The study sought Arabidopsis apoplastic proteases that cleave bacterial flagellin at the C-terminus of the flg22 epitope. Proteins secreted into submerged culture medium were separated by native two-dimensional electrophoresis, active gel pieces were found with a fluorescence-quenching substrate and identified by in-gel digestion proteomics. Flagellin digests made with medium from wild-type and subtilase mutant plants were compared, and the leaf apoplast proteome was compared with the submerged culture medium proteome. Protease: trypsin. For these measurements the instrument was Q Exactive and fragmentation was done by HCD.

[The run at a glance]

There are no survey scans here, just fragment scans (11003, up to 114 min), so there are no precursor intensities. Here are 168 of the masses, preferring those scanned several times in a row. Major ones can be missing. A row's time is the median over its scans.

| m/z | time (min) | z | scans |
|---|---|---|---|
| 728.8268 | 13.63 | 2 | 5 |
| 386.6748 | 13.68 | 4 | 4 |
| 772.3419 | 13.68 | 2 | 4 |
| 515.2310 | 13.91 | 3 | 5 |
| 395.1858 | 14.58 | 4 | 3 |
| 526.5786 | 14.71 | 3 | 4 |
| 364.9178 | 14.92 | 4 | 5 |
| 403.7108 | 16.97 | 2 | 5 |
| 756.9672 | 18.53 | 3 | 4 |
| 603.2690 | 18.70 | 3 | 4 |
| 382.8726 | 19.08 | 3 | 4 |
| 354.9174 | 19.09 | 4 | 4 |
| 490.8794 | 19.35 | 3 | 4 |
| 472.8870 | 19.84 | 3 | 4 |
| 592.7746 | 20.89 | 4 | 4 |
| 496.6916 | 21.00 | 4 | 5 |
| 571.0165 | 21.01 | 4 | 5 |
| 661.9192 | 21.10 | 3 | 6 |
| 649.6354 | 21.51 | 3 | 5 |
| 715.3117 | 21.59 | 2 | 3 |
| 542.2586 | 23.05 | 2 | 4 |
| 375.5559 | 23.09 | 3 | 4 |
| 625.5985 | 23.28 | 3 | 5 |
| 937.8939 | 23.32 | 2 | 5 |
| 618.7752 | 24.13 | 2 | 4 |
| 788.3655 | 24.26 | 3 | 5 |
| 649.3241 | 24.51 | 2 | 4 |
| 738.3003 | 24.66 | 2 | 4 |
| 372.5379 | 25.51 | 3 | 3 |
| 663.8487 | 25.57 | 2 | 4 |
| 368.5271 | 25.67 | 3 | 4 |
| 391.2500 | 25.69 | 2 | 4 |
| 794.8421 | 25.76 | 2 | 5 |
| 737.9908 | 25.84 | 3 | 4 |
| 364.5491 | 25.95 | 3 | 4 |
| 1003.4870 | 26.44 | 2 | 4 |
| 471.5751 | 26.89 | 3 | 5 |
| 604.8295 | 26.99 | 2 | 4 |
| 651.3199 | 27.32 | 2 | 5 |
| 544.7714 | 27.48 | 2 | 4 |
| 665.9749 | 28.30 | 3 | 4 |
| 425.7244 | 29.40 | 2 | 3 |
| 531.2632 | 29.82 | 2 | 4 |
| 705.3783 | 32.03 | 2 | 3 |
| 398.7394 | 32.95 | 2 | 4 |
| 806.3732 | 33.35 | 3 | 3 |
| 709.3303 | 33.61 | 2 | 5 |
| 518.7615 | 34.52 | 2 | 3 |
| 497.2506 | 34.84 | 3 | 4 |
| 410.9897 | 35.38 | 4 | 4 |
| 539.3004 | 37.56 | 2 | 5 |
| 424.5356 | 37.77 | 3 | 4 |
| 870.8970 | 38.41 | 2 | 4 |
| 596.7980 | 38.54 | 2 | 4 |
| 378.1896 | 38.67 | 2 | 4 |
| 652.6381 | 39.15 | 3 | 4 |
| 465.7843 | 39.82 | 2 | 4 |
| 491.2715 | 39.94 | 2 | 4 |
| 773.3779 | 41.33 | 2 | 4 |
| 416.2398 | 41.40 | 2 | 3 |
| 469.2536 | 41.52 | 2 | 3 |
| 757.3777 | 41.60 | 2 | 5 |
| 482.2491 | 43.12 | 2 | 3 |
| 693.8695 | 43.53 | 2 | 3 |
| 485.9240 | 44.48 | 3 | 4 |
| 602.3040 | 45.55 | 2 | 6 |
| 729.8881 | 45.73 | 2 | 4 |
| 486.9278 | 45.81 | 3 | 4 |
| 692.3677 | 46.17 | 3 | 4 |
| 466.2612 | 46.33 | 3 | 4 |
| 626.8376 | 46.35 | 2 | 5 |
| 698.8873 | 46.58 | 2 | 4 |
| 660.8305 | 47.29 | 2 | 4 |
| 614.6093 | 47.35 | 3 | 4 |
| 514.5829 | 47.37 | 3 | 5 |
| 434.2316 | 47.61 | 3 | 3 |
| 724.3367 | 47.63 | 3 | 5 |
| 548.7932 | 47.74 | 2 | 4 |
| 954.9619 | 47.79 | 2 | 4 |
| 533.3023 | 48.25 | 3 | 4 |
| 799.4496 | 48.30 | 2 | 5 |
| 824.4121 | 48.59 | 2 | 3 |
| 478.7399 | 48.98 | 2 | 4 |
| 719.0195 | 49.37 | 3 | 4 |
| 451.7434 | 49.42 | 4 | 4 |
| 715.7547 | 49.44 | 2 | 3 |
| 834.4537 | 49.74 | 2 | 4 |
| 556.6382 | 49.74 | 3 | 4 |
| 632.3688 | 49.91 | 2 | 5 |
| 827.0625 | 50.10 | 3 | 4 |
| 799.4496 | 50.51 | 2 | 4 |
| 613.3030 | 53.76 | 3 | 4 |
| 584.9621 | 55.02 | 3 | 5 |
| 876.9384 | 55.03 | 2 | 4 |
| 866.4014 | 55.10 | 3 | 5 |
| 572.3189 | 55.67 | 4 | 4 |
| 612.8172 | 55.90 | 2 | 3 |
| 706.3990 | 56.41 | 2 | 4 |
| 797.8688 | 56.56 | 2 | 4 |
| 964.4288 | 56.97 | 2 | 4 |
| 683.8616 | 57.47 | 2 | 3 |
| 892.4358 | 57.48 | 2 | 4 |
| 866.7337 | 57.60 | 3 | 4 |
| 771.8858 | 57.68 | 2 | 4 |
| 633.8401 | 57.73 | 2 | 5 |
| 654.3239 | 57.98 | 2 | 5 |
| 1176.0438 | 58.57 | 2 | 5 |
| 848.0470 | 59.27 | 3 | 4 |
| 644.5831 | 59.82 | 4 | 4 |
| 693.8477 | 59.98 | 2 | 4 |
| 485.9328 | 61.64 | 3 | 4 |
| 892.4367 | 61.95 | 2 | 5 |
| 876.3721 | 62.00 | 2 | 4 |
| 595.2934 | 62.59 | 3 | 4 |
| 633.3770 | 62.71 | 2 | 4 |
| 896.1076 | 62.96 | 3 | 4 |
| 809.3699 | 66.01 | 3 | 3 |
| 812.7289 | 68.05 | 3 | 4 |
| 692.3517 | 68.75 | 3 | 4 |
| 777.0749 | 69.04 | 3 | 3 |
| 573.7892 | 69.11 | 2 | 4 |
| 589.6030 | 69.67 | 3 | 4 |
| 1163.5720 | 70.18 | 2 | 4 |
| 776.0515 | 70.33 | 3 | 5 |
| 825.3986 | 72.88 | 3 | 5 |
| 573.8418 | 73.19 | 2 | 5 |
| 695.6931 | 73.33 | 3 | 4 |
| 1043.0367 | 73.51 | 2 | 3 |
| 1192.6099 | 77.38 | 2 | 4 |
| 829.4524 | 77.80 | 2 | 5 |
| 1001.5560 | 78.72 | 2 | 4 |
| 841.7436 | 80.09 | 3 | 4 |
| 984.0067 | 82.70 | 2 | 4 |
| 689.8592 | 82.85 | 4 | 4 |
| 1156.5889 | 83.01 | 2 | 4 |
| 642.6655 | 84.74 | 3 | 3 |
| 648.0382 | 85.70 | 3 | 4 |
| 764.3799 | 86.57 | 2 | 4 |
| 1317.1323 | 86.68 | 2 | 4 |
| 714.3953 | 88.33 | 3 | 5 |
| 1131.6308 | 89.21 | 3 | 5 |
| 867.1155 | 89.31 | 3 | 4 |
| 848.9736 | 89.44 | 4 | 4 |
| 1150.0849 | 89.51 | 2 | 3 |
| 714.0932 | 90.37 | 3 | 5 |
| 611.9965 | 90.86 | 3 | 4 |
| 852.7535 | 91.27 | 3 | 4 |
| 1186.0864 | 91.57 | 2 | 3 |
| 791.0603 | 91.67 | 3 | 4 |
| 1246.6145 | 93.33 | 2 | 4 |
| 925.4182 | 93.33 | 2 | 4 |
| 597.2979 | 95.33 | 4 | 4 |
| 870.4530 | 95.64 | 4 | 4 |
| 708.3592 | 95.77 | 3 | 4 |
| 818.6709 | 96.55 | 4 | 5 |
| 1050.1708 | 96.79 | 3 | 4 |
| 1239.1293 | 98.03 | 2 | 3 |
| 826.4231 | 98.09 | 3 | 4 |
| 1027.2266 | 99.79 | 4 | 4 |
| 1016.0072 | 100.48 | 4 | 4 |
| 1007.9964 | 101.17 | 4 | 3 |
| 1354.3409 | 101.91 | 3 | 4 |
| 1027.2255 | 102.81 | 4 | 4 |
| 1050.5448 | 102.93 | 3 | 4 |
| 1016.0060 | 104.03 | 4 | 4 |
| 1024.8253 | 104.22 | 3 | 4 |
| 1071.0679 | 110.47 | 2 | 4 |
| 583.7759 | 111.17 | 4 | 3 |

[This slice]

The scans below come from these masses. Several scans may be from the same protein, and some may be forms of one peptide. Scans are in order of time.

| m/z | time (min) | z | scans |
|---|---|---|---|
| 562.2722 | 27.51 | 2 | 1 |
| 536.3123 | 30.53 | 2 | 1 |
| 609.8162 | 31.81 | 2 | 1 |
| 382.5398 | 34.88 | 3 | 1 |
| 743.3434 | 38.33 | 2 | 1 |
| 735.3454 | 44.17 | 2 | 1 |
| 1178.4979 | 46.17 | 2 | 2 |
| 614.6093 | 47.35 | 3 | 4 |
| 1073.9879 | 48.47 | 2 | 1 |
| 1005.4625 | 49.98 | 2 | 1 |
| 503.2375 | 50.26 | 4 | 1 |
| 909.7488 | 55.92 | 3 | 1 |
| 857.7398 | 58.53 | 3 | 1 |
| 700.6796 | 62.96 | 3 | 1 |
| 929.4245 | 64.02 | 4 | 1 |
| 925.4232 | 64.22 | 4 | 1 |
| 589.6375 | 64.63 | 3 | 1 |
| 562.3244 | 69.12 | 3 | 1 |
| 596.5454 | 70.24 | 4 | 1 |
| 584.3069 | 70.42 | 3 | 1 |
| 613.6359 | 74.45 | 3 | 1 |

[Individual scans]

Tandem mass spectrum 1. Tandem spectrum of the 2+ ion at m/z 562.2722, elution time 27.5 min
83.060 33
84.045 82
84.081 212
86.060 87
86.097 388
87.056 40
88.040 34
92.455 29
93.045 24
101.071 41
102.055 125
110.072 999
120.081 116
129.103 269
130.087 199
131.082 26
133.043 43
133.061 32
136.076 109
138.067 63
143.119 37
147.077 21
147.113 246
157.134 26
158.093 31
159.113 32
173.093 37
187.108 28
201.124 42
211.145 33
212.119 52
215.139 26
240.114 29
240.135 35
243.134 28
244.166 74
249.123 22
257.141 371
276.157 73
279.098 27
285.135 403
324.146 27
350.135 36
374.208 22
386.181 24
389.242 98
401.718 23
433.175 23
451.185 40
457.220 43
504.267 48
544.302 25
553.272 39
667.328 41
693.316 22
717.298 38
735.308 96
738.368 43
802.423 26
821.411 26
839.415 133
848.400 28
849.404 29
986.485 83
Peak assignments: immonium E-H2O (84.05) | immonium K-NH3 (84.08) | immonium L/I (86.10) | immonium D (88.04) | immonium E (102.06) | immonium H (110.07) | immonium F (120.08) | y1-H2O (129.10) | y1-NH3 (130.09) | immonium Y (136.08) | y1 (147.11) | int. TA (173.09) | int. LE-CO (215.14) | int. LE (243.13) | int. FT (249.12) | a2 (257.14) | y2 (276.16) | int. YD (279.10) | b2 (285.14) | int. AYD (350.14) | b3 (386.18) | y3 (389.24) | int. TAYD (451.19) | b4 (457.22) | y4 (504.27) | precursor-H2O(2+) (553.27) | y5 (667.33) | b6-H2O (717.30) | b6 (735.31) | y6 (738.37) | y7-H2O (821.41) | y7 (839.42) | b7 (848.40) | b7 13C (849.40) | y8 (986.49)
Suggested sequence: HFTAYDLEK (confidence 99%)

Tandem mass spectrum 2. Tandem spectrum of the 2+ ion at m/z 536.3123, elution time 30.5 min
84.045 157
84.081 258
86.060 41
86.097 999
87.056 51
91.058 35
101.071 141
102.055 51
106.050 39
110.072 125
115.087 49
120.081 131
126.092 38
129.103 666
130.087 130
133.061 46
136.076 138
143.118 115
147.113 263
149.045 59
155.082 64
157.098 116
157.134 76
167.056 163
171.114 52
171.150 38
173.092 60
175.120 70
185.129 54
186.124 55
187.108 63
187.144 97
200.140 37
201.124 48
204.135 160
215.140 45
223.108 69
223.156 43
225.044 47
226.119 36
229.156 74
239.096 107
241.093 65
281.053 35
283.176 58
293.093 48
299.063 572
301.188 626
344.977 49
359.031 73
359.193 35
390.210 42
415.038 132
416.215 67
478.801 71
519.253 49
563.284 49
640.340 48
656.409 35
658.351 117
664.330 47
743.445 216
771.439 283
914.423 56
Peak assignments: immonium K-NH3 (84.08) | immonium L/I (86.10) | y1-H2O (129.10) | y1-NH3 (130.09) | y1 (147.11) | y2-H2O (186.12) | y2-NH3 (187.11) | y2 (204.14) | y3-H2O (283.18) | y3 (301.19) | y9(2+) (478.80) | b6-H2O (640.34) | b6 (658.35) | a7 (743.45) | b7 (771.44)
Suggested sequence: DRVSLSLPGK (confidence 99%)

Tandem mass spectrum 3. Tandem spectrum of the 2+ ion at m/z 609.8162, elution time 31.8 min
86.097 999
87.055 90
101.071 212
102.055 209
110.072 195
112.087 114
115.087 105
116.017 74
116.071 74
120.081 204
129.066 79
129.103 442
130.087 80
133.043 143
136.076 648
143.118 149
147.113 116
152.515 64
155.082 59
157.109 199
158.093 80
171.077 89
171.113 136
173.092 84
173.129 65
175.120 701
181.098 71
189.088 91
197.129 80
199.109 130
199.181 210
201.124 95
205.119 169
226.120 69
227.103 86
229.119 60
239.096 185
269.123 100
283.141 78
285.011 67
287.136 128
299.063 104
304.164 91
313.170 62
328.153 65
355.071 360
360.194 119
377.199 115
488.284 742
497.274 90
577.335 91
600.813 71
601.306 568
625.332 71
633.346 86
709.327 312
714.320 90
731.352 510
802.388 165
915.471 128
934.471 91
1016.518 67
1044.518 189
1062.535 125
Peak assignments: immonium L/I (86.10) | immonium Q (101.07) | immonium E (102.06) | immonium R-NH3 (112.09) | y1-H2O (157.11) | y1-NH3 (158.09) | y1 (175.12) | int. LD-CO (201.12) | int. LD (229.12) | y2-NH3 (287.14) | y2 (304.16) | y4 (488.28) | precursor-H2O(2+) (600.81) | precursor-NH3(2+) (601.31) | b6-NH3 (714.32) | b6 (731.35) | b7 (802.39) | b8 (915.47) | y8 (934.47) | a9 (1016.52) | b9 (1044.52) | y9 (1062.54)
Suggested sequence: RQSMLDAIER (confidence 95%)

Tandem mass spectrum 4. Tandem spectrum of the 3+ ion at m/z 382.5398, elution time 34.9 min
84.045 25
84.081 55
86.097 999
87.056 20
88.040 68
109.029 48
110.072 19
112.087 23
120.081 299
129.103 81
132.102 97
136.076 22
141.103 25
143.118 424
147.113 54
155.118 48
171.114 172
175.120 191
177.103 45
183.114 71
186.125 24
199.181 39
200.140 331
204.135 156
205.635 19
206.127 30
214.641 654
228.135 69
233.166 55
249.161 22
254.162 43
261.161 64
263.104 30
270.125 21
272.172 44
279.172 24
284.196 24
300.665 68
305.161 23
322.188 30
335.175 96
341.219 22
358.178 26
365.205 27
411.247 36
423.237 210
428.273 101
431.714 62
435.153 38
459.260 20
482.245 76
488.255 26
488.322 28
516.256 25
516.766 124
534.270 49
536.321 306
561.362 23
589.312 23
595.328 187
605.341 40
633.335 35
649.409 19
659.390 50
Peak assignments: immonium L/I (86.10) | immonium D (88.04) | immonium R-NH3 (112.09) | immonium F (120.08) | a2 (143.12) | b2 (171.11) | y1 (175.12) | y3-NH3(2+) (206.13) | y3(2+) (214.64) | int. LF-CO (233.17) | int. PR (254.16) | int. LF (261.16) | int. FD (263.10) | b3 (284.20) | y5(2+) (300.67) | y6(2+) (358.18) | y3-NH3 (411.25) | y3 (428.27) | y7(2+) (431.71) | int. FDGD (435.15) | y8(2+) (488.26) | y9(2+) (516.77)
Suggested sequence: LGLFDGDPRR (confidence 99%)

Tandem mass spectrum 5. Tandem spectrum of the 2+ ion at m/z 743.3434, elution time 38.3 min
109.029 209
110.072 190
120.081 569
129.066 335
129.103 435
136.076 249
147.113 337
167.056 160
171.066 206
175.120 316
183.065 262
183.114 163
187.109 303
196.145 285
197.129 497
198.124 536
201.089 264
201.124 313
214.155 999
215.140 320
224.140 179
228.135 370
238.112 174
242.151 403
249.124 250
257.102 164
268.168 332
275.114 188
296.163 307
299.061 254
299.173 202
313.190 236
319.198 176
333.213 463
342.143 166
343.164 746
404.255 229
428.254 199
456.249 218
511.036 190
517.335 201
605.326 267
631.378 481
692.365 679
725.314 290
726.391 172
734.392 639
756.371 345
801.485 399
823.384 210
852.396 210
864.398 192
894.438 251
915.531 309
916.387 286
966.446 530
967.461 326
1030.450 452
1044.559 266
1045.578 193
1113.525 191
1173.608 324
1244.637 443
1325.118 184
Peak assignments: b2 (129.07) | immonium Y (136.08) | y1 (175.12) | b3 (228.14) | b4 (343.16) | a5 (428.25) | b5 (456.25) | y6 (756.37) | y8-CH4SO (966.45) | y8 (1030.45)
Suggested sequence: AGVDINC[+57.0215]GTYM[+15.9949]LR (confidence 99%)

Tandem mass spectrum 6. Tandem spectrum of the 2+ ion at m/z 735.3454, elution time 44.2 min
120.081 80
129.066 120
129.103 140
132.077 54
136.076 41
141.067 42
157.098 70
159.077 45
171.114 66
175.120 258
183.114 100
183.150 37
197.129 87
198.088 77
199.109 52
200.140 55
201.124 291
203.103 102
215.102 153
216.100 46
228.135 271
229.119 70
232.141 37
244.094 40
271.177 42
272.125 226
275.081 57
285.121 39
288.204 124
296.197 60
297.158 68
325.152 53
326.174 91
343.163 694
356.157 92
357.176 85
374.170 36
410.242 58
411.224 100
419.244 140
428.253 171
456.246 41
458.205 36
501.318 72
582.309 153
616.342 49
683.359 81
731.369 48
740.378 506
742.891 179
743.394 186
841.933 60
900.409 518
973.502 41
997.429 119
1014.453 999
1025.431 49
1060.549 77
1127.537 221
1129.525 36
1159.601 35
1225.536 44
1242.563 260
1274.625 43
Against scan 5, the neutral mass is about 16.00 Da lighter. Recurring here: that scan's b2, b3, b4, b5 and y1. Shifted by that mass: scan 5's y6 to 740.38, y8 to 1014.45.
Peak assignments: b2 (129.07) | int. GV-CO (129.10) | immonium Y (136.08) | int. GT-H2O (141.07) | int. GV (157.10) | int. GT (159.08) | y1 (175.12) | a3 (200.14) | int. DI-CO (201.12) | int. VD (215.10) | b3 (228.14) | int. DI (229.12) | y2-NH3 (271.18) | int. GVD (272.13) | int. NC[+57.0215] (275.08) | y2 (288.20) | b4-H2O (325.15) | b4 (343.16) | y3 (419.24) | a5 (428.25) | b5 (456.25) | y4 (582.31) | y5 (683.36) | y6 (740.38) | y7 (900.41) | y8-NH3 (997.43) | y8 (1014.45) | y9 (1127.54) | y10-NH3 (1225.54) | y10 (1242.56)
Suggested sequence: AGVDINC[+57.0215]GTYMLR (confidence 99%)

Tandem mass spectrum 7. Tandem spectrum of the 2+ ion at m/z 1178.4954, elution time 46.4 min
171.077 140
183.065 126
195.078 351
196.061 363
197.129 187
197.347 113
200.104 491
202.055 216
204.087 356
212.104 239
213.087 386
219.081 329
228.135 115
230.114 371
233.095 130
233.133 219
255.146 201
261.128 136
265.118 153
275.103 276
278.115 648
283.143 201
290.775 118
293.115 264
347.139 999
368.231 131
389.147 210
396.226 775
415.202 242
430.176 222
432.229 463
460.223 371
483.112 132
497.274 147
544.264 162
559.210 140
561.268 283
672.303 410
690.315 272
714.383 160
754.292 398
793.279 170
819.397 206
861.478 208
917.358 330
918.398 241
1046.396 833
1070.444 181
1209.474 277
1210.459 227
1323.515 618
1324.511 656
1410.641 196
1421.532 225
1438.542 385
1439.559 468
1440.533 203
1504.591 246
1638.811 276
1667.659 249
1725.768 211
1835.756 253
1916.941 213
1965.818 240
Peak assignments: b3 (200.10) | y2-H2O (212.10) | y2-NH3 (213.09) | y2 (230.11) | b4-CH4SO (283.14) | b4 (347.14) | b5-CH4SO (396.23) | a5 (432.23) | b5 (460.22) | b6-CH4SO (497.27) | b6 (561.27) | b7-H2O (672.30) | b7 (690.32) | y18-NH3(2+) (1070.44) | y11-H2O (1323.52) | y11-H2O 13C (1324.51)
Suggested sequence: GAAM[+15.9949]ITELDPSHGSC[+57.0215]QYEYNP (confidence 90%)

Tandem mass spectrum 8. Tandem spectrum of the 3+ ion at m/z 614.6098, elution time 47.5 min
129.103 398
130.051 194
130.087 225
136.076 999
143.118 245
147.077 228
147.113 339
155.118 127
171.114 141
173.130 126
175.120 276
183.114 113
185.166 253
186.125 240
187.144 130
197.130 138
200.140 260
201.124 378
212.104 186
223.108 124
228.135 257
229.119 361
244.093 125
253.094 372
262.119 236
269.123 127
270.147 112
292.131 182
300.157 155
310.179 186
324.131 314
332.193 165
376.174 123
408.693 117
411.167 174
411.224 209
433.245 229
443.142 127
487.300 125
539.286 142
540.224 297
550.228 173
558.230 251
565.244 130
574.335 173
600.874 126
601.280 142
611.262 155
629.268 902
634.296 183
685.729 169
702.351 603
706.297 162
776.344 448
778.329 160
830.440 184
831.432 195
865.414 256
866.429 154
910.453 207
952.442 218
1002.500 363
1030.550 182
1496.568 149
Peak assignments: y1-H2O (129.10) | y1-NH3 (130.09) | immonium Y (136.08) | y2-NH3(2+) (147.08) | y1 (147.11) | b2 (253.09) | int. FN (262.12) | y4(2+) (270.15) | int. YQ (292.13) | y2 (310.18) | b3 (324.13) | b4 (411.17) | y3 (411.22) | y4 (539.29) | b5-H2O (540.22) | b5 (558.23) | a6 (601.28) | b6-H2O (611.26) | b6 (629.27) | y10-NH3(2+) (634.30) | y5 (702.35) | b7 (776.34) | y6 (865.41) | y7 (952.44)
Suggested sequence: DHASFAFNSYYQTYK (confidence 99%)

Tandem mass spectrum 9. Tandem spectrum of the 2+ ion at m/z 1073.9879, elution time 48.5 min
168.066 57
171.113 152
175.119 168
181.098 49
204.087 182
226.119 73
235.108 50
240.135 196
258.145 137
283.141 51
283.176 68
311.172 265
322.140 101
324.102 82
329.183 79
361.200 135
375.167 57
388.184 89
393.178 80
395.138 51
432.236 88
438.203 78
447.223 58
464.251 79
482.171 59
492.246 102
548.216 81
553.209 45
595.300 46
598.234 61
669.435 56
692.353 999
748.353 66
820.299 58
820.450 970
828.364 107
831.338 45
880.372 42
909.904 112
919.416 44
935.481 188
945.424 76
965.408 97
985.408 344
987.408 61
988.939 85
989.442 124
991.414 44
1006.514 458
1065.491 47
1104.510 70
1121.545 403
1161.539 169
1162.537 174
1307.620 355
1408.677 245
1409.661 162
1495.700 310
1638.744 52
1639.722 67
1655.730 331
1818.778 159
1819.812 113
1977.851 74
Peak assignments: b2 (171.11) | y1 (175.12) | int. AY (235.11) | b3-H2O (240.14) | b3 (258.15) | b4-H2O (311.17) | int. SAY (322.14) | int. YC[+57.0215] (324.10) | b4 (329.18) | y2 (361.20) | int. STW (375.17) | int. AYC[+57.0215] (395.14) | y3 (432.24) | a5 (464.25) | int. SAYC[+57.0215] (482.17) | b5 (492.25) | y4 (595.30) | y5 (692.35) | y12(2+) (748.35) | y6 (820.45) | y13(2+) (828.36) | y14(2+) (909.90) | y7 (935.48) | y15(2+) (945.42) | y16(2+) (988.94) | y16(2+) 13C (989.44) | y8 (1006.51) | y9-NH3 (1104.51) | y9 (1121.55) | y10 (1307.62) | y11 (1408.68) | y12 (1495.70) | y13 (1655.73)
Suggested sequence: AVSAYC[+57.0215]STWDADKPYAWR (confidence 99%)

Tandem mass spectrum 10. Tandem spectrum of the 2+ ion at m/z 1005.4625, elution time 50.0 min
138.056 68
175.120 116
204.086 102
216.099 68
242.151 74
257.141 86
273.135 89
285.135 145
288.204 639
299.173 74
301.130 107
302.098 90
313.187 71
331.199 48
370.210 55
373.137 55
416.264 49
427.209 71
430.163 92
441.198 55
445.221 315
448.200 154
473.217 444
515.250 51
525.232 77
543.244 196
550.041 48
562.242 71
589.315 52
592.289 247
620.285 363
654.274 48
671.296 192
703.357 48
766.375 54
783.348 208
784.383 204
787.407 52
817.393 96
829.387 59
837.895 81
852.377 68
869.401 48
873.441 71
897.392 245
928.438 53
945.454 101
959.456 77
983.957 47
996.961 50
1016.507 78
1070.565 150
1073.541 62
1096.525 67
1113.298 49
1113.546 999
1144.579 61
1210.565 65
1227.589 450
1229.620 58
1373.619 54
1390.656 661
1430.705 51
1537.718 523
Peak assignments: y1 (175.12) | int. HF-CO (257.14) | int. YH-CO (273.14) | int. HF (285.14) | y2 (288.20) | int. YH (301.13) | a4 (445.22) | int. YHF (448.20) | b4 (473.22) | int. HFYN (562.24) | y4 (589.32) | a5 (592.29) | b5 (620.29) | y5 (703.36) | b6 (783.35) | y6 (817.39) | y13-NH3(2+) (829.39) | y13(2+) (837.90) | a7 (869.40) | b7 (897.39) | y7-NH3 (928.44) | y7 (945.45) | precursor-NH3(2+) (996.96) | y9-NH3 (1096.53) | y9 (1113.55) | y10-NH3 (1210.57) | y10 (1227.59) | y11-NH3 (1373.62) | y11 (1390.66) | y12 (1537.72)
Suggested sequence: ATYHFYNPAQNNWDLR (confidence 99%)

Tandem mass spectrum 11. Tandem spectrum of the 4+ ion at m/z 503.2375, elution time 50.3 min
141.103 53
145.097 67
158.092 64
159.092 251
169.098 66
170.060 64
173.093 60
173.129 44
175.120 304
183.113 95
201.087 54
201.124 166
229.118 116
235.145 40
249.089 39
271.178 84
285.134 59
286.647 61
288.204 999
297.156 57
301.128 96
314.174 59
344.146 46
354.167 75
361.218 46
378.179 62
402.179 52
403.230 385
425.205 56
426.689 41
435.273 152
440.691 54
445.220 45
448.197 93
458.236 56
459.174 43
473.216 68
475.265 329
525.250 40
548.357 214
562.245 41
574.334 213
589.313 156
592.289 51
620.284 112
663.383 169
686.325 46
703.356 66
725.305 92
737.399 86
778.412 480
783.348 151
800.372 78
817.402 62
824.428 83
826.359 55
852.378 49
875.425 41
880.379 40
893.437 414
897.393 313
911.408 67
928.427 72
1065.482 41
The same neutral mass as scan 10, at another charge and at about the same time. The peaks in common include that scan's b5, b6, b7, y1, y2, y4, y5 and y6.
Peak assignments: int. PA-CO (141.10) | a2 (145.10) | y1-NH3 (158.09) | immonium W (159.09) | int. PA (169.10) | b2 (173.09) | y1 (175.12) | int. DL-CO (201.12) | int. DL (229.12) | y2-NH3 (271.18) | int. HF (285.13) | y4-NH3(2+) (286.65) | y2 (288.20) | int. PAQ (297.16) | int. YH (301.13) | int. TYH (402.18) | y3 (403.23) | b7-NH3(2+) (440.69) | a4 (445.22) | int. YHF (448.20) | b4 (473.22) | int. HFYN (562.25) | y4 (589.31) | a5 (592.29) | b5 (620.28) | y5-NH3 (686.33) | y5 (703.36) | b6 (783.35) | y6-NH3 (800.37) | y6 (817.40) | b7 (897.39) | y7-NH3 (928.43) | b9 (1065.48)
Suggested sequence: ATYHFYNPAQNNWDLR (confidence 99%)

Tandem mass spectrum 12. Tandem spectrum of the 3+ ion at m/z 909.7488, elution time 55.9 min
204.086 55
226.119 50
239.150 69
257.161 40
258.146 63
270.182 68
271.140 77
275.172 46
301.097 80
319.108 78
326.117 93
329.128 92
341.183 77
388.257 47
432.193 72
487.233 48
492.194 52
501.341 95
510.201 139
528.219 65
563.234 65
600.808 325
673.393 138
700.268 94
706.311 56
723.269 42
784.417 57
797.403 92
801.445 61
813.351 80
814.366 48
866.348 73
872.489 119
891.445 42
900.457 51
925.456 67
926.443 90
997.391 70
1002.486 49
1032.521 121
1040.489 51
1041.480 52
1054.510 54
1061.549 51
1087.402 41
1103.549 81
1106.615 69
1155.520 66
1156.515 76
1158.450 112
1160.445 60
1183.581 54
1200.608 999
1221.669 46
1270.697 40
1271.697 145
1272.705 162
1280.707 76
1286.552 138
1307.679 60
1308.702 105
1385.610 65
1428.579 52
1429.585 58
Peak assignments: y2-H2O (257.16) | y2-NH3 (258.15) | int. VNG (271.14) | y2 (275.17) | b3-H2O (301.10) | b3 (319.11) | int. PAC[+57.0215] (329.13) | y3 (388.26) | b4 (432.19) | int. SC[+57.0215]LM (492.19) | y4 (501.34) | b5 (563.23) | y11(2+) (600.81) | y6 (673.39) | b6 (723.27) | y7-NH3 (784.42) | y7 (801.45) | y8 (872.49) | y9 (1032.52) | b9 (1087.40) | y10 (1103.55) | b10 (1158.45) | y11-NH3 (1183.58) | y11 (1200.61) | b13 (1428.58) | b13 13C (1429.59)
Suggested sequence: ASC[+57.0215]LMC[+57.0215]SYNAVNGVPAC[+57.0215]AQGDLLQK (confidence 99%)

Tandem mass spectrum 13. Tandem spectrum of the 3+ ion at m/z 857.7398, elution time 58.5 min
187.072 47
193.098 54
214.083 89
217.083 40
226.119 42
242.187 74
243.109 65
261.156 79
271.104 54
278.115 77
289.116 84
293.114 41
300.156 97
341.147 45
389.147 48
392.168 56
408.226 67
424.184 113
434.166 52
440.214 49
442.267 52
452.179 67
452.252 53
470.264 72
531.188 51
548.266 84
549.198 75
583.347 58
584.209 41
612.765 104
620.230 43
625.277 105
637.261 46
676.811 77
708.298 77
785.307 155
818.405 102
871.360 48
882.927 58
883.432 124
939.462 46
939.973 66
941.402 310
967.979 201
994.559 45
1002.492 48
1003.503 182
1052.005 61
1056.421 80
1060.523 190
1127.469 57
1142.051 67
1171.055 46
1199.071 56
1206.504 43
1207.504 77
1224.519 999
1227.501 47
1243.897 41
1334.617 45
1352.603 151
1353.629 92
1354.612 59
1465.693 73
Peak assignments: int. EG (187.07) | b3-H2O (214.08) | int. LK (242.19) | int. NAG (243.11) | y2 (261.16) | b4-H2O (271.10) | int. YN (278.12) | b4 (289.12) | int. GLE (300.16) | int. PADG (341.15) | y3 (408.23) | a5 (424.18) | b5-H2O (434.17) | int. PADGV (440.21) | b5 (452.18) | b6-NH3 (549.20) | y11(2+) (612.77) | b7-NH3 (620.23) | y5 (625.28) | b7 (637.26) | y12(2+) (676.81) | y6 (785.31) | y15(2+) (818.41) | y16(2+) (882.93) | y17(2+) (939.46) | y8 (941.40) | y18(2+) (967.98) | b21(2+) (1002.49) | y19(2+) (1003.50) | y20-NH3(2+) (1052.01) | y9 (1056.42) | y20(2+) (1060.52) | y10 (1127.47) | y21(2+) (1142.05) | y23(2+) (1199.07) | y11-H2O (1206.50) | y11-NH3 (1207.50) | y11 (1224.52) | y12-H2O (1334.62) | y12 (1352.60) | y13 (1465.69)
Suggested sequence: SSGGYNAGLEGLLKPADGVC[+57.0215]GC[+57.0215]FNK (confidence 99%)

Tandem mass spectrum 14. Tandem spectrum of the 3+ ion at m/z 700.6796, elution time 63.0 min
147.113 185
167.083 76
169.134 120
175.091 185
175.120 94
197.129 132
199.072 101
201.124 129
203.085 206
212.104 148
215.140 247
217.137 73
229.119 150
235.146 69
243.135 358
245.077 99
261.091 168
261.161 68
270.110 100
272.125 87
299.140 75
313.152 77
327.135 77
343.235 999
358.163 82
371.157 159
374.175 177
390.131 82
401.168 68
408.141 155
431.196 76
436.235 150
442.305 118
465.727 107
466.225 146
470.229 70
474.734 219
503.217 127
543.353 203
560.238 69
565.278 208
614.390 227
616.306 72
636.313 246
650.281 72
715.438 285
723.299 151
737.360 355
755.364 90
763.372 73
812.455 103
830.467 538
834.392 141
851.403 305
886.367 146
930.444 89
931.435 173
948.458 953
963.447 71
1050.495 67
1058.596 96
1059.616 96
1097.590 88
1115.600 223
Peak assignments: y1 (147.11) | a2 (175.09) | b2 (203.09) | int. VGD (272.13) | y3 (343.24) | int. LDE (358.16) | int. DEY-H2O (390.13) | int. GDID (401.17) | int. DEY (408.14) | b4 (431.20) | y4 (442.31) | y5 (543.35) | b5 (560.24) | y6 (614.39) | y7 (715.44) | b6 (723.30) | y8-H2O (812.46) | y8 (830.47) | b7 (886.37) | y11-H2O (1097.59) | y11 (1115.60)
Suggested sequence: AMLDEYYVGDIDTATVPVK (confidence 99%)
Probably co-isolated: IEMELFADTTPNTAENFR, charge 3, m/z 700.33; its peaks: y1 (175.12) | b2 (243.14) | b3 (374.18) | y3 (436.24) | b4 (503.22) | y4 (565.28) | b5 (616.31) | y5 (636.31) | y6 (737.36) | b6 (763.37) | y7 (851.40) | y8 (948.46)

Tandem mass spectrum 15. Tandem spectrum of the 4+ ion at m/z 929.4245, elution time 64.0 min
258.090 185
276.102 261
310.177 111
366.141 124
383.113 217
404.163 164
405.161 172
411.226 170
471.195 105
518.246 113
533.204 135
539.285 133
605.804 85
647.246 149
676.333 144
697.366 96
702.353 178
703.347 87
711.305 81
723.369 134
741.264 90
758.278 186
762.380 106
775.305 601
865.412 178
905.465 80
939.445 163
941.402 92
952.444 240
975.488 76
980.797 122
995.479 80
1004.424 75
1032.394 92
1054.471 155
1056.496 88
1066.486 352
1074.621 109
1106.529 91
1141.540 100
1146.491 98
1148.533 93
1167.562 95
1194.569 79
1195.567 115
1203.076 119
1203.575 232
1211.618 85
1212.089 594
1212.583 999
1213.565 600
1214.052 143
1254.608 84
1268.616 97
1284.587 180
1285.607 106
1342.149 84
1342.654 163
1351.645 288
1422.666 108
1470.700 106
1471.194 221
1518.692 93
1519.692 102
Compared with scan 8, this peptide measures about 1872.86 Da heavier. The peaks in common include scan 8's y2, y3, y4, y5, y6 and y7.
Peak assignments: b2-H2O (258.09) | b2 (276.10) | y2 (310.18) | b3 (404.16) | int. PC[+57.0215]F (405.16) | y3 (411.23) | int. PC[+57.0215]FL (518.25) | b4 (533.20) | y4 (539.29) | b5 (647.25) | int. PNTIRD (697.37) | y5 (702.35) | b6-CH4SO (711.31) | b6-NH3 (758.28) | b6 (775.31) | y6 (865.41) | y7 (952.44) | y24(3+) (980.80) | b8 (1032.39) | b17-H2O(2+) (1054.47) | y8 (1066.49) | y18(2+) (1106.53) | y20-H2O(2+) (1203.08) | y20-NH3(2+) (1203.58) | y20(2+) (1212.09) | y20(2+) 13C (1212.58) | y9 (1213.57) | y21(2+) (1268.62) | y10 (1284.59) | y22(2+) (1342.15) | y22(2+) 13C (1342.65) | y24(2+) (1470.70) | y24(2+) 13C (1471.19) | y12 (1518.69) | y12 13C (1519.69)
Suggested sequence: M[+15.9949]QQENQPC[+57.0215]FLPNTIRDHASFAFNSYYQTYK (confidence 99%)

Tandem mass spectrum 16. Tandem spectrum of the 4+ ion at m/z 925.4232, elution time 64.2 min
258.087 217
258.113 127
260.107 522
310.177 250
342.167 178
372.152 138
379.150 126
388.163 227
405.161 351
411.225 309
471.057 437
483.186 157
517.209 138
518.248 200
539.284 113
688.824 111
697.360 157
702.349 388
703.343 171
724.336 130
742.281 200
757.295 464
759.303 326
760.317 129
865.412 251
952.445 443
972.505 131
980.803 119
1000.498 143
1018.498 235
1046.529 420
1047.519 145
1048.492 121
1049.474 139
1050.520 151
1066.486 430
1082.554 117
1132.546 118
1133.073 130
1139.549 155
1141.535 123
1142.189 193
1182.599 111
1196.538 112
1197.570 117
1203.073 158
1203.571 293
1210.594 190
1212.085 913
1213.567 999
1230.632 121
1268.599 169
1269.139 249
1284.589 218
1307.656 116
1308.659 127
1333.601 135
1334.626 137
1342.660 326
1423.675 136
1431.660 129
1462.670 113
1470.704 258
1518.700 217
Against scan 15, this peptide measures about 16.01 Da lighter. The peaks in common include scan 15's y7, y8, y9, y10, y12, y20(2+), y24(2+) and y24(3+). Moved by the same mass: scan 15's b3 to 388.16, b4 to 517.21, b6 to 759.30.
Peak assignments: b2 (260.11) | y2 (310.18) | int. QEN (372.15) | b3 (388.16) | int. PC[+57.0215]F (405.16) | y3 (411.23) | b4 (517.21) | int. PC[+57.0215]FL (518.25) | y4 (539.28) | y5 (702.35) | b6-NH3 (742.28) | b6 (759.30) | y6 (865.41) | y7 (952.45) | y24(3+) (980.80) | y8-NH3 (1049.47) | y8 (1066.49) | y9-NH3 (1196.54) | y20-H2O(2+) (1203.07) | y20-NH3(2+) (1203.57) | y20(2+) (1212.09) | y9 (1213.57) | y10 (1284.59) | y11 (1431.66) | y24(2+) (1470.70) | y12 (1518.70)
Suggested sequence: MQQENQPC[+57.0215]FLPNTIRDHASFAFNSYYQTYK (confidence 99%)

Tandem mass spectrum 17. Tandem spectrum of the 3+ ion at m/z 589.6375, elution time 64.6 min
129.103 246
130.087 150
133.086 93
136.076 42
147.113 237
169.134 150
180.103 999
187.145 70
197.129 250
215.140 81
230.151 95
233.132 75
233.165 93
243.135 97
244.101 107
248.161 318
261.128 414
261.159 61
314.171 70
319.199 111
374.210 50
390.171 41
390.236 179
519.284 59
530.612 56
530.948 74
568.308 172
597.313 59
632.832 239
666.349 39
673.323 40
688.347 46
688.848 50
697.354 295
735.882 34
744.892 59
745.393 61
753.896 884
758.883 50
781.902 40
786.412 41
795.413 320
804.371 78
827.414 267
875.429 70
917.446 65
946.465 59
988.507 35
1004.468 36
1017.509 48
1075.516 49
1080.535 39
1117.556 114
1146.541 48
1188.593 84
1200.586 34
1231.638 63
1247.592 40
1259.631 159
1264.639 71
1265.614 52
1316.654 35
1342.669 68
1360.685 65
Peak assignments: y1-H2O (129.10) | y1-NH3 (130.09) | y1 (147.11) | b2-CH4SO (197.13) | int. LE-CO (215.14) | y2-H2O (230.15) | a2 (233.13) | int. LE (243.14) | y2 (248.16) | b2 (261.13) | int. LEA (314.17) | y3 (319.20) | b3 (374.21) | int. M[+15.9949]LE (390.17) | y4 (390.24) | y5 (519.28) | precursor-CH4SO(3+) (568.31) | y10(2+) (597.31) | y11(2+) (632.83) | y6 (666.35) | y12-H2O(2+) (688.35) | y12-H2O(2+) 13C (688.85) | y12(2+) (697.35) | y13-H2O(2+) (744.89) | y13-H2O(2+) 13C (745.39) | y13(2+) (753.90) | y14-CH4SO(2+) (795.41) | y14(2+) (827.41) | y9 (1080.54)
Suggested sequence: IM[+15.9949]LEAIEREFEAATK (confidence 99%)

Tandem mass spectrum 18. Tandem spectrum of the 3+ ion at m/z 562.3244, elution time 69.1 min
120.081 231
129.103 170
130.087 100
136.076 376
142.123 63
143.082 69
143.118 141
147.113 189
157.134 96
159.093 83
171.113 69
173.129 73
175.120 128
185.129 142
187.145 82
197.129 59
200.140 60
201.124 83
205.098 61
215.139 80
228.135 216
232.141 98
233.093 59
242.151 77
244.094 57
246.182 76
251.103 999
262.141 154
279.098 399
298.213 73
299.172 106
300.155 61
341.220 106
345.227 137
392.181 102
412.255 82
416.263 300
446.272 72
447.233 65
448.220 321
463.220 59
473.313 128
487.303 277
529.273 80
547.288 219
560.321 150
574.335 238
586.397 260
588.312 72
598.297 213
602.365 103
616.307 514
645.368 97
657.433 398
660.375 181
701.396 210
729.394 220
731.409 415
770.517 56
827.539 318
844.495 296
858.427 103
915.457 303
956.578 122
Peak assignments: y1-H2O (129.10) | y1-NH3 (130.09) | y1 (147.11) | int. GLA (242.15) | y2 (246.18) | int. LAL (298.21) | int. ALN (299.17) | int. IEG (300.16) | int. LNL (341.22) | int. LALN (412.26) | y4 (473.31) | b5 (529.27) | y5 (586.40) | a6 (588.31) | b6-H2O (598.30) | b6 (616.31) | y6 (657.43) | a7 (701.40) | b7 (729.39) | y7 (770.52) | y8 (827.54) | b9 (915.46) | y9 (956.58)
Suggested sequence: DRSIGSIEGLALNLVK (confidence 99%)

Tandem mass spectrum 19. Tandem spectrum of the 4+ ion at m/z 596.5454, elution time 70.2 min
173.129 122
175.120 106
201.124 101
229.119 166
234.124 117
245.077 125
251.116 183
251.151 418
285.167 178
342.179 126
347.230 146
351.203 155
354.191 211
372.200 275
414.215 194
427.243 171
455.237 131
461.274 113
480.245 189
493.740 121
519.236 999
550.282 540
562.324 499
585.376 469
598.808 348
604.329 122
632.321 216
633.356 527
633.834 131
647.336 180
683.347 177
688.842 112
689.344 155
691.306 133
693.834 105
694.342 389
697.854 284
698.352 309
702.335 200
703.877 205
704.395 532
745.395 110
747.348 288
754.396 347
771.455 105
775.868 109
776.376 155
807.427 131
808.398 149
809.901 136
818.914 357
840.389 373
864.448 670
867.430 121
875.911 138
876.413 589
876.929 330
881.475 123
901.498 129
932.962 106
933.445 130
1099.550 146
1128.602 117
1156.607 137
Peak assignments: int. SL-CO (173.13) | int. SL (201.12) | int. LD (229.12) | int. DE (245.08) | b4-H2O(2+) (251.12) | b2 (285.17) | y3 (347.23) | b3-H2O (354.19) | b3 (372.20) | b4-CH4SO (455.24) | y4 (461.27) | b4 (519.24) | y5 (562.32) | a5 (604.33) | b5 (632.32) | y6 (633.36) | b6-CH4SO (683.35) | y12-H2O(2+) (688.84) | y12-NH3(2+) (689.34) | y12(2+) (697.85) | y12(2+) 13C (698.35) | b11(2+) (702.34) | y7 (704.40) | y13-H2O(2+) (745.40) | b6 (747.35) | y13(2+) (754.40) | b12(2+) (775.87) | b12(2+) 13C (776.38) | y14-H2O(2+) (809.90) | y14(2+) (818.91) | b13(2+) (840.39) | y15-H2O(2+) (867.43) | b14(2+) (875.91) | y16(2+) (932.96)
Suggested sequence: RQSM[+15.9949]LDEIEREFEAATNSLK (confidence 99%)
Probably co-isolated: LHYVDSDRIPPIIGLVDEGFK, charge 4, m/z 596.57; its peaks: b2 (251.15) | y3 (351.20) | b3 (414.22) | y4 (480.25) | y6 (694.34) | y7 (807.43) | y8 (864.45) | b9 (1099.55)

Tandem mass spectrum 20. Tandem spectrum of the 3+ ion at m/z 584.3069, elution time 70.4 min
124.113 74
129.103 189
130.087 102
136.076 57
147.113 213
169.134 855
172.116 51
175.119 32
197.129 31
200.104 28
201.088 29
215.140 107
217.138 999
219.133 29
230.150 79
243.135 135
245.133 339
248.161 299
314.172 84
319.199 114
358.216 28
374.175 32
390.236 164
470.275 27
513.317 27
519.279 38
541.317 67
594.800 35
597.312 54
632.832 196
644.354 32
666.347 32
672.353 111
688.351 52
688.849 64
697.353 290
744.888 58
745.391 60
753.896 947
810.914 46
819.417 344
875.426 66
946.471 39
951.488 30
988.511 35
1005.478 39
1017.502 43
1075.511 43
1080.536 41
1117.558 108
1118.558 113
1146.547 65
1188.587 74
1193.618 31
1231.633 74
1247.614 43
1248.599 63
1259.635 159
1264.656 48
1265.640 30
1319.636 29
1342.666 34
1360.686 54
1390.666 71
Against scan 17, this peptide measures about 15.99 Da lighter. Recurring here: that scan's y4, y5, y6, y9, y10(2+), y11(2+), y12(2+) and y13(2+). Moved by the same mass, divided by the ion's charge: scan 17's b2 to 245.13, b3 to 358.22, y14(2+) to 819.42.
Peak assignments: y1-H2O (129.10) | y1-NH3 (130.09) | y1 (147.11) | int. EA (201.09) | int. LE-CO (215.14) | a2 (217.14) | y2-H2O (230.15) | int. LE (243.14) | b2 (245.13) | y2 (248.16) | int. LEA (314.17) | y3 (319.20) | b3 (358.22) | int. MLE (374.18) | y4 (390.24) | int. AIER (470.28) | y5 (519.28) | y10(2+) (597.31) | y11(2+) (632.83) | y6 (666.35) | y12-H2O(2+) (688.35) | y12-H2O(2+) 13C (688.85) | y12(2+) (697.35) | y13-H2O(2+) (744.89) | y13-H2O(2+) 13C (745.39) | y13(2+) (753.90) | y14(2+) (819.42) | y8 (951.49) | y9 (1080.54) | y10 (1193.62) | y11 (1264.66)
Suggested sequence: IMLEAIEREFEAATK (confidence 99%)

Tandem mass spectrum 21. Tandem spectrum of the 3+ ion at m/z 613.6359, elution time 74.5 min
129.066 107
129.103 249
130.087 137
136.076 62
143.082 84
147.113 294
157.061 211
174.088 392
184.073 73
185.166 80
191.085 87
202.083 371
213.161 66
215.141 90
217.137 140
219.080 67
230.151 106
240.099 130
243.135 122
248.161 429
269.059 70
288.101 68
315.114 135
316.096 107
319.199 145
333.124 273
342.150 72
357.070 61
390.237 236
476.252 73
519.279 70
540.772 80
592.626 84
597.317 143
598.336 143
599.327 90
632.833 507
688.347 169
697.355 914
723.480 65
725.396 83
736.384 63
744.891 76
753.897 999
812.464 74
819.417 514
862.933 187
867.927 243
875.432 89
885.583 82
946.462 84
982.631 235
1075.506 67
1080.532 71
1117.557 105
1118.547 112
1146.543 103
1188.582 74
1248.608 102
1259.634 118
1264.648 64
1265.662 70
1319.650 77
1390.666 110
Peak assignments: y1-H2O (129.10) | y1-NH3 (130.09) | int. AA (143.08) | y1 (147.11) | a2 (174.09) | b2-H2O (184.07) | int. SM-CO (191.09) | b2 (202.08) | int. LE-CO (215.14) | int. SM (219.08) | y2-H2O (230.15) | int. LE (243.14) | y2 (248.16) | b3-H2O (315.11) | b3-NH3 (316.10) | y3 (319.20) | b3 (333.12) | y4 (390.24) | y8(2+) (476.25) | y5 (519.28) | y9(2+) (540.77) | y10(2+) (597.32) | y11(2+) (632.83) | y12-H2O(2+) (688.35) | y12(2+) (697.36) | y13-H2O(2+) (744.89) | y13(2+) (753.90) | y14(2+) (819.42) | y15(2+) (862.93) | y9 (1080.53) | y11 (1264.65) | y11 13C (1265.66)
Suggested sequence: NSMLEAIEREFEAATK (confidence 99%)

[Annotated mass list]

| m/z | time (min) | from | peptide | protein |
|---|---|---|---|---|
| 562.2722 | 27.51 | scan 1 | HFTAYDLEK | BXL6 |
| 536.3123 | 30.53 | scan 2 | DRVSLSLPGK | BXL6 |
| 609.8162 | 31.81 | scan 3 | RQSMLDAIER | NAI2 |
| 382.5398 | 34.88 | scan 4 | LGLFDGDPRR | BXL6 |
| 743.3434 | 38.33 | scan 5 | AGVDINC[+57.0215]GTYM[+15.9949]LR | BXL6 |
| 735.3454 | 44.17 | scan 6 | AGVDINC[+57.0215]GTYMLR | BXL6 |
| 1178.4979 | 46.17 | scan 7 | GAAM[+15.9949]ITELDPSHGSC[+57.0215]QYEYNP | X8 domain-containing protein (A0A178U7T5) |
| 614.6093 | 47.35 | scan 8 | DHASFAFNSYYQTYK | X8 domain-containing protein (A0A178U7T5) |
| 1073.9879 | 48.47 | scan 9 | AVSAYC[+57.0215]STWDADKPYAWR | HEL |
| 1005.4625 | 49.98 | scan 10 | ATYHFYNPAQNNWDLR | HEL |
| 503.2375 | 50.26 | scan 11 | ATYHFYNPAQNNWDLR | HEL |
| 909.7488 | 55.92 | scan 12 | ASC[+57.0215]LMC[+57.0215]SYNAVNGVPAC[+57.0215]AQGDLLQK | BXL6 |
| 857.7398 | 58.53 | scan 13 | SSGGYNAGLEGLLKPADGVC[+57.0215]GC[+57.0215]FNK | NAI2 |
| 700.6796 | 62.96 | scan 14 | AMLDEYYVGDIDTATVPVK | CYTB5-D |
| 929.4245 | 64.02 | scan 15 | M[+15.9949]QQENQPC[+57.0215]FLPNTIRDHASFAFNSYYQTYK | X8 domain-containing protein (A0A178U7T5) |
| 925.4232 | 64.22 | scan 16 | MQQENQPC[+57.0215]FLPNTIRDHASFAFNSYYQTYK | X8 domain-containing protein (A0A178U7T5) |
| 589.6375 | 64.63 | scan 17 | IM[+15.9949]LEAIEREFEAATK | NAI2 |
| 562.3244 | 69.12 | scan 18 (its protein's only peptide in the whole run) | DRSIGSIEGLALNLVK | OTU2 (rests on one peptide) |
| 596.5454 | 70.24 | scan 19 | RQSM[+15.9949]LDEIEREFEAATNSLK | NAI2 |
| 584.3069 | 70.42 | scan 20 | IMLEAIEREFEAATK | NAI2 |
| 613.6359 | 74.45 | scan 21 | NSMLEAIEREFEAATK | NAI2 |

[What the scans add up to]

- Scans 1, 2, 4, 5, 6 and 12: 5 peptides of Probable beta-D-xylosidase 6 (BXL6, Q9LXA8, Arabidopsis thaliana). These scans cover residues 228-236, 271-295, 336-348, 378-387 and 519-528 of its 792 residues.
- Scans 3, 13, 17, 19, 20 and 21: 5 peptides of TSA1-like protein (NAI2, Q9LSB4, Arabidopsis thaliana). These scans cover residues 302-311, 340-359, 379-394, 419-433 and 487-511 of its 772 residues.
- Scans 7, 8, 15 and 16: 3 peptides of X8 domain-containing protein (At5g35740, A0A178U7T5, Arabidopsis thaliana). These scans cover residues 60-89 and 99-119 of its 119 residues.
- Scans 9, 10 and 11: 2 peptides of Hevein-like preproprotein (HEL, P43082, Arabidopsis thaliana). These scans cover residues 79-112 of its 212 residues.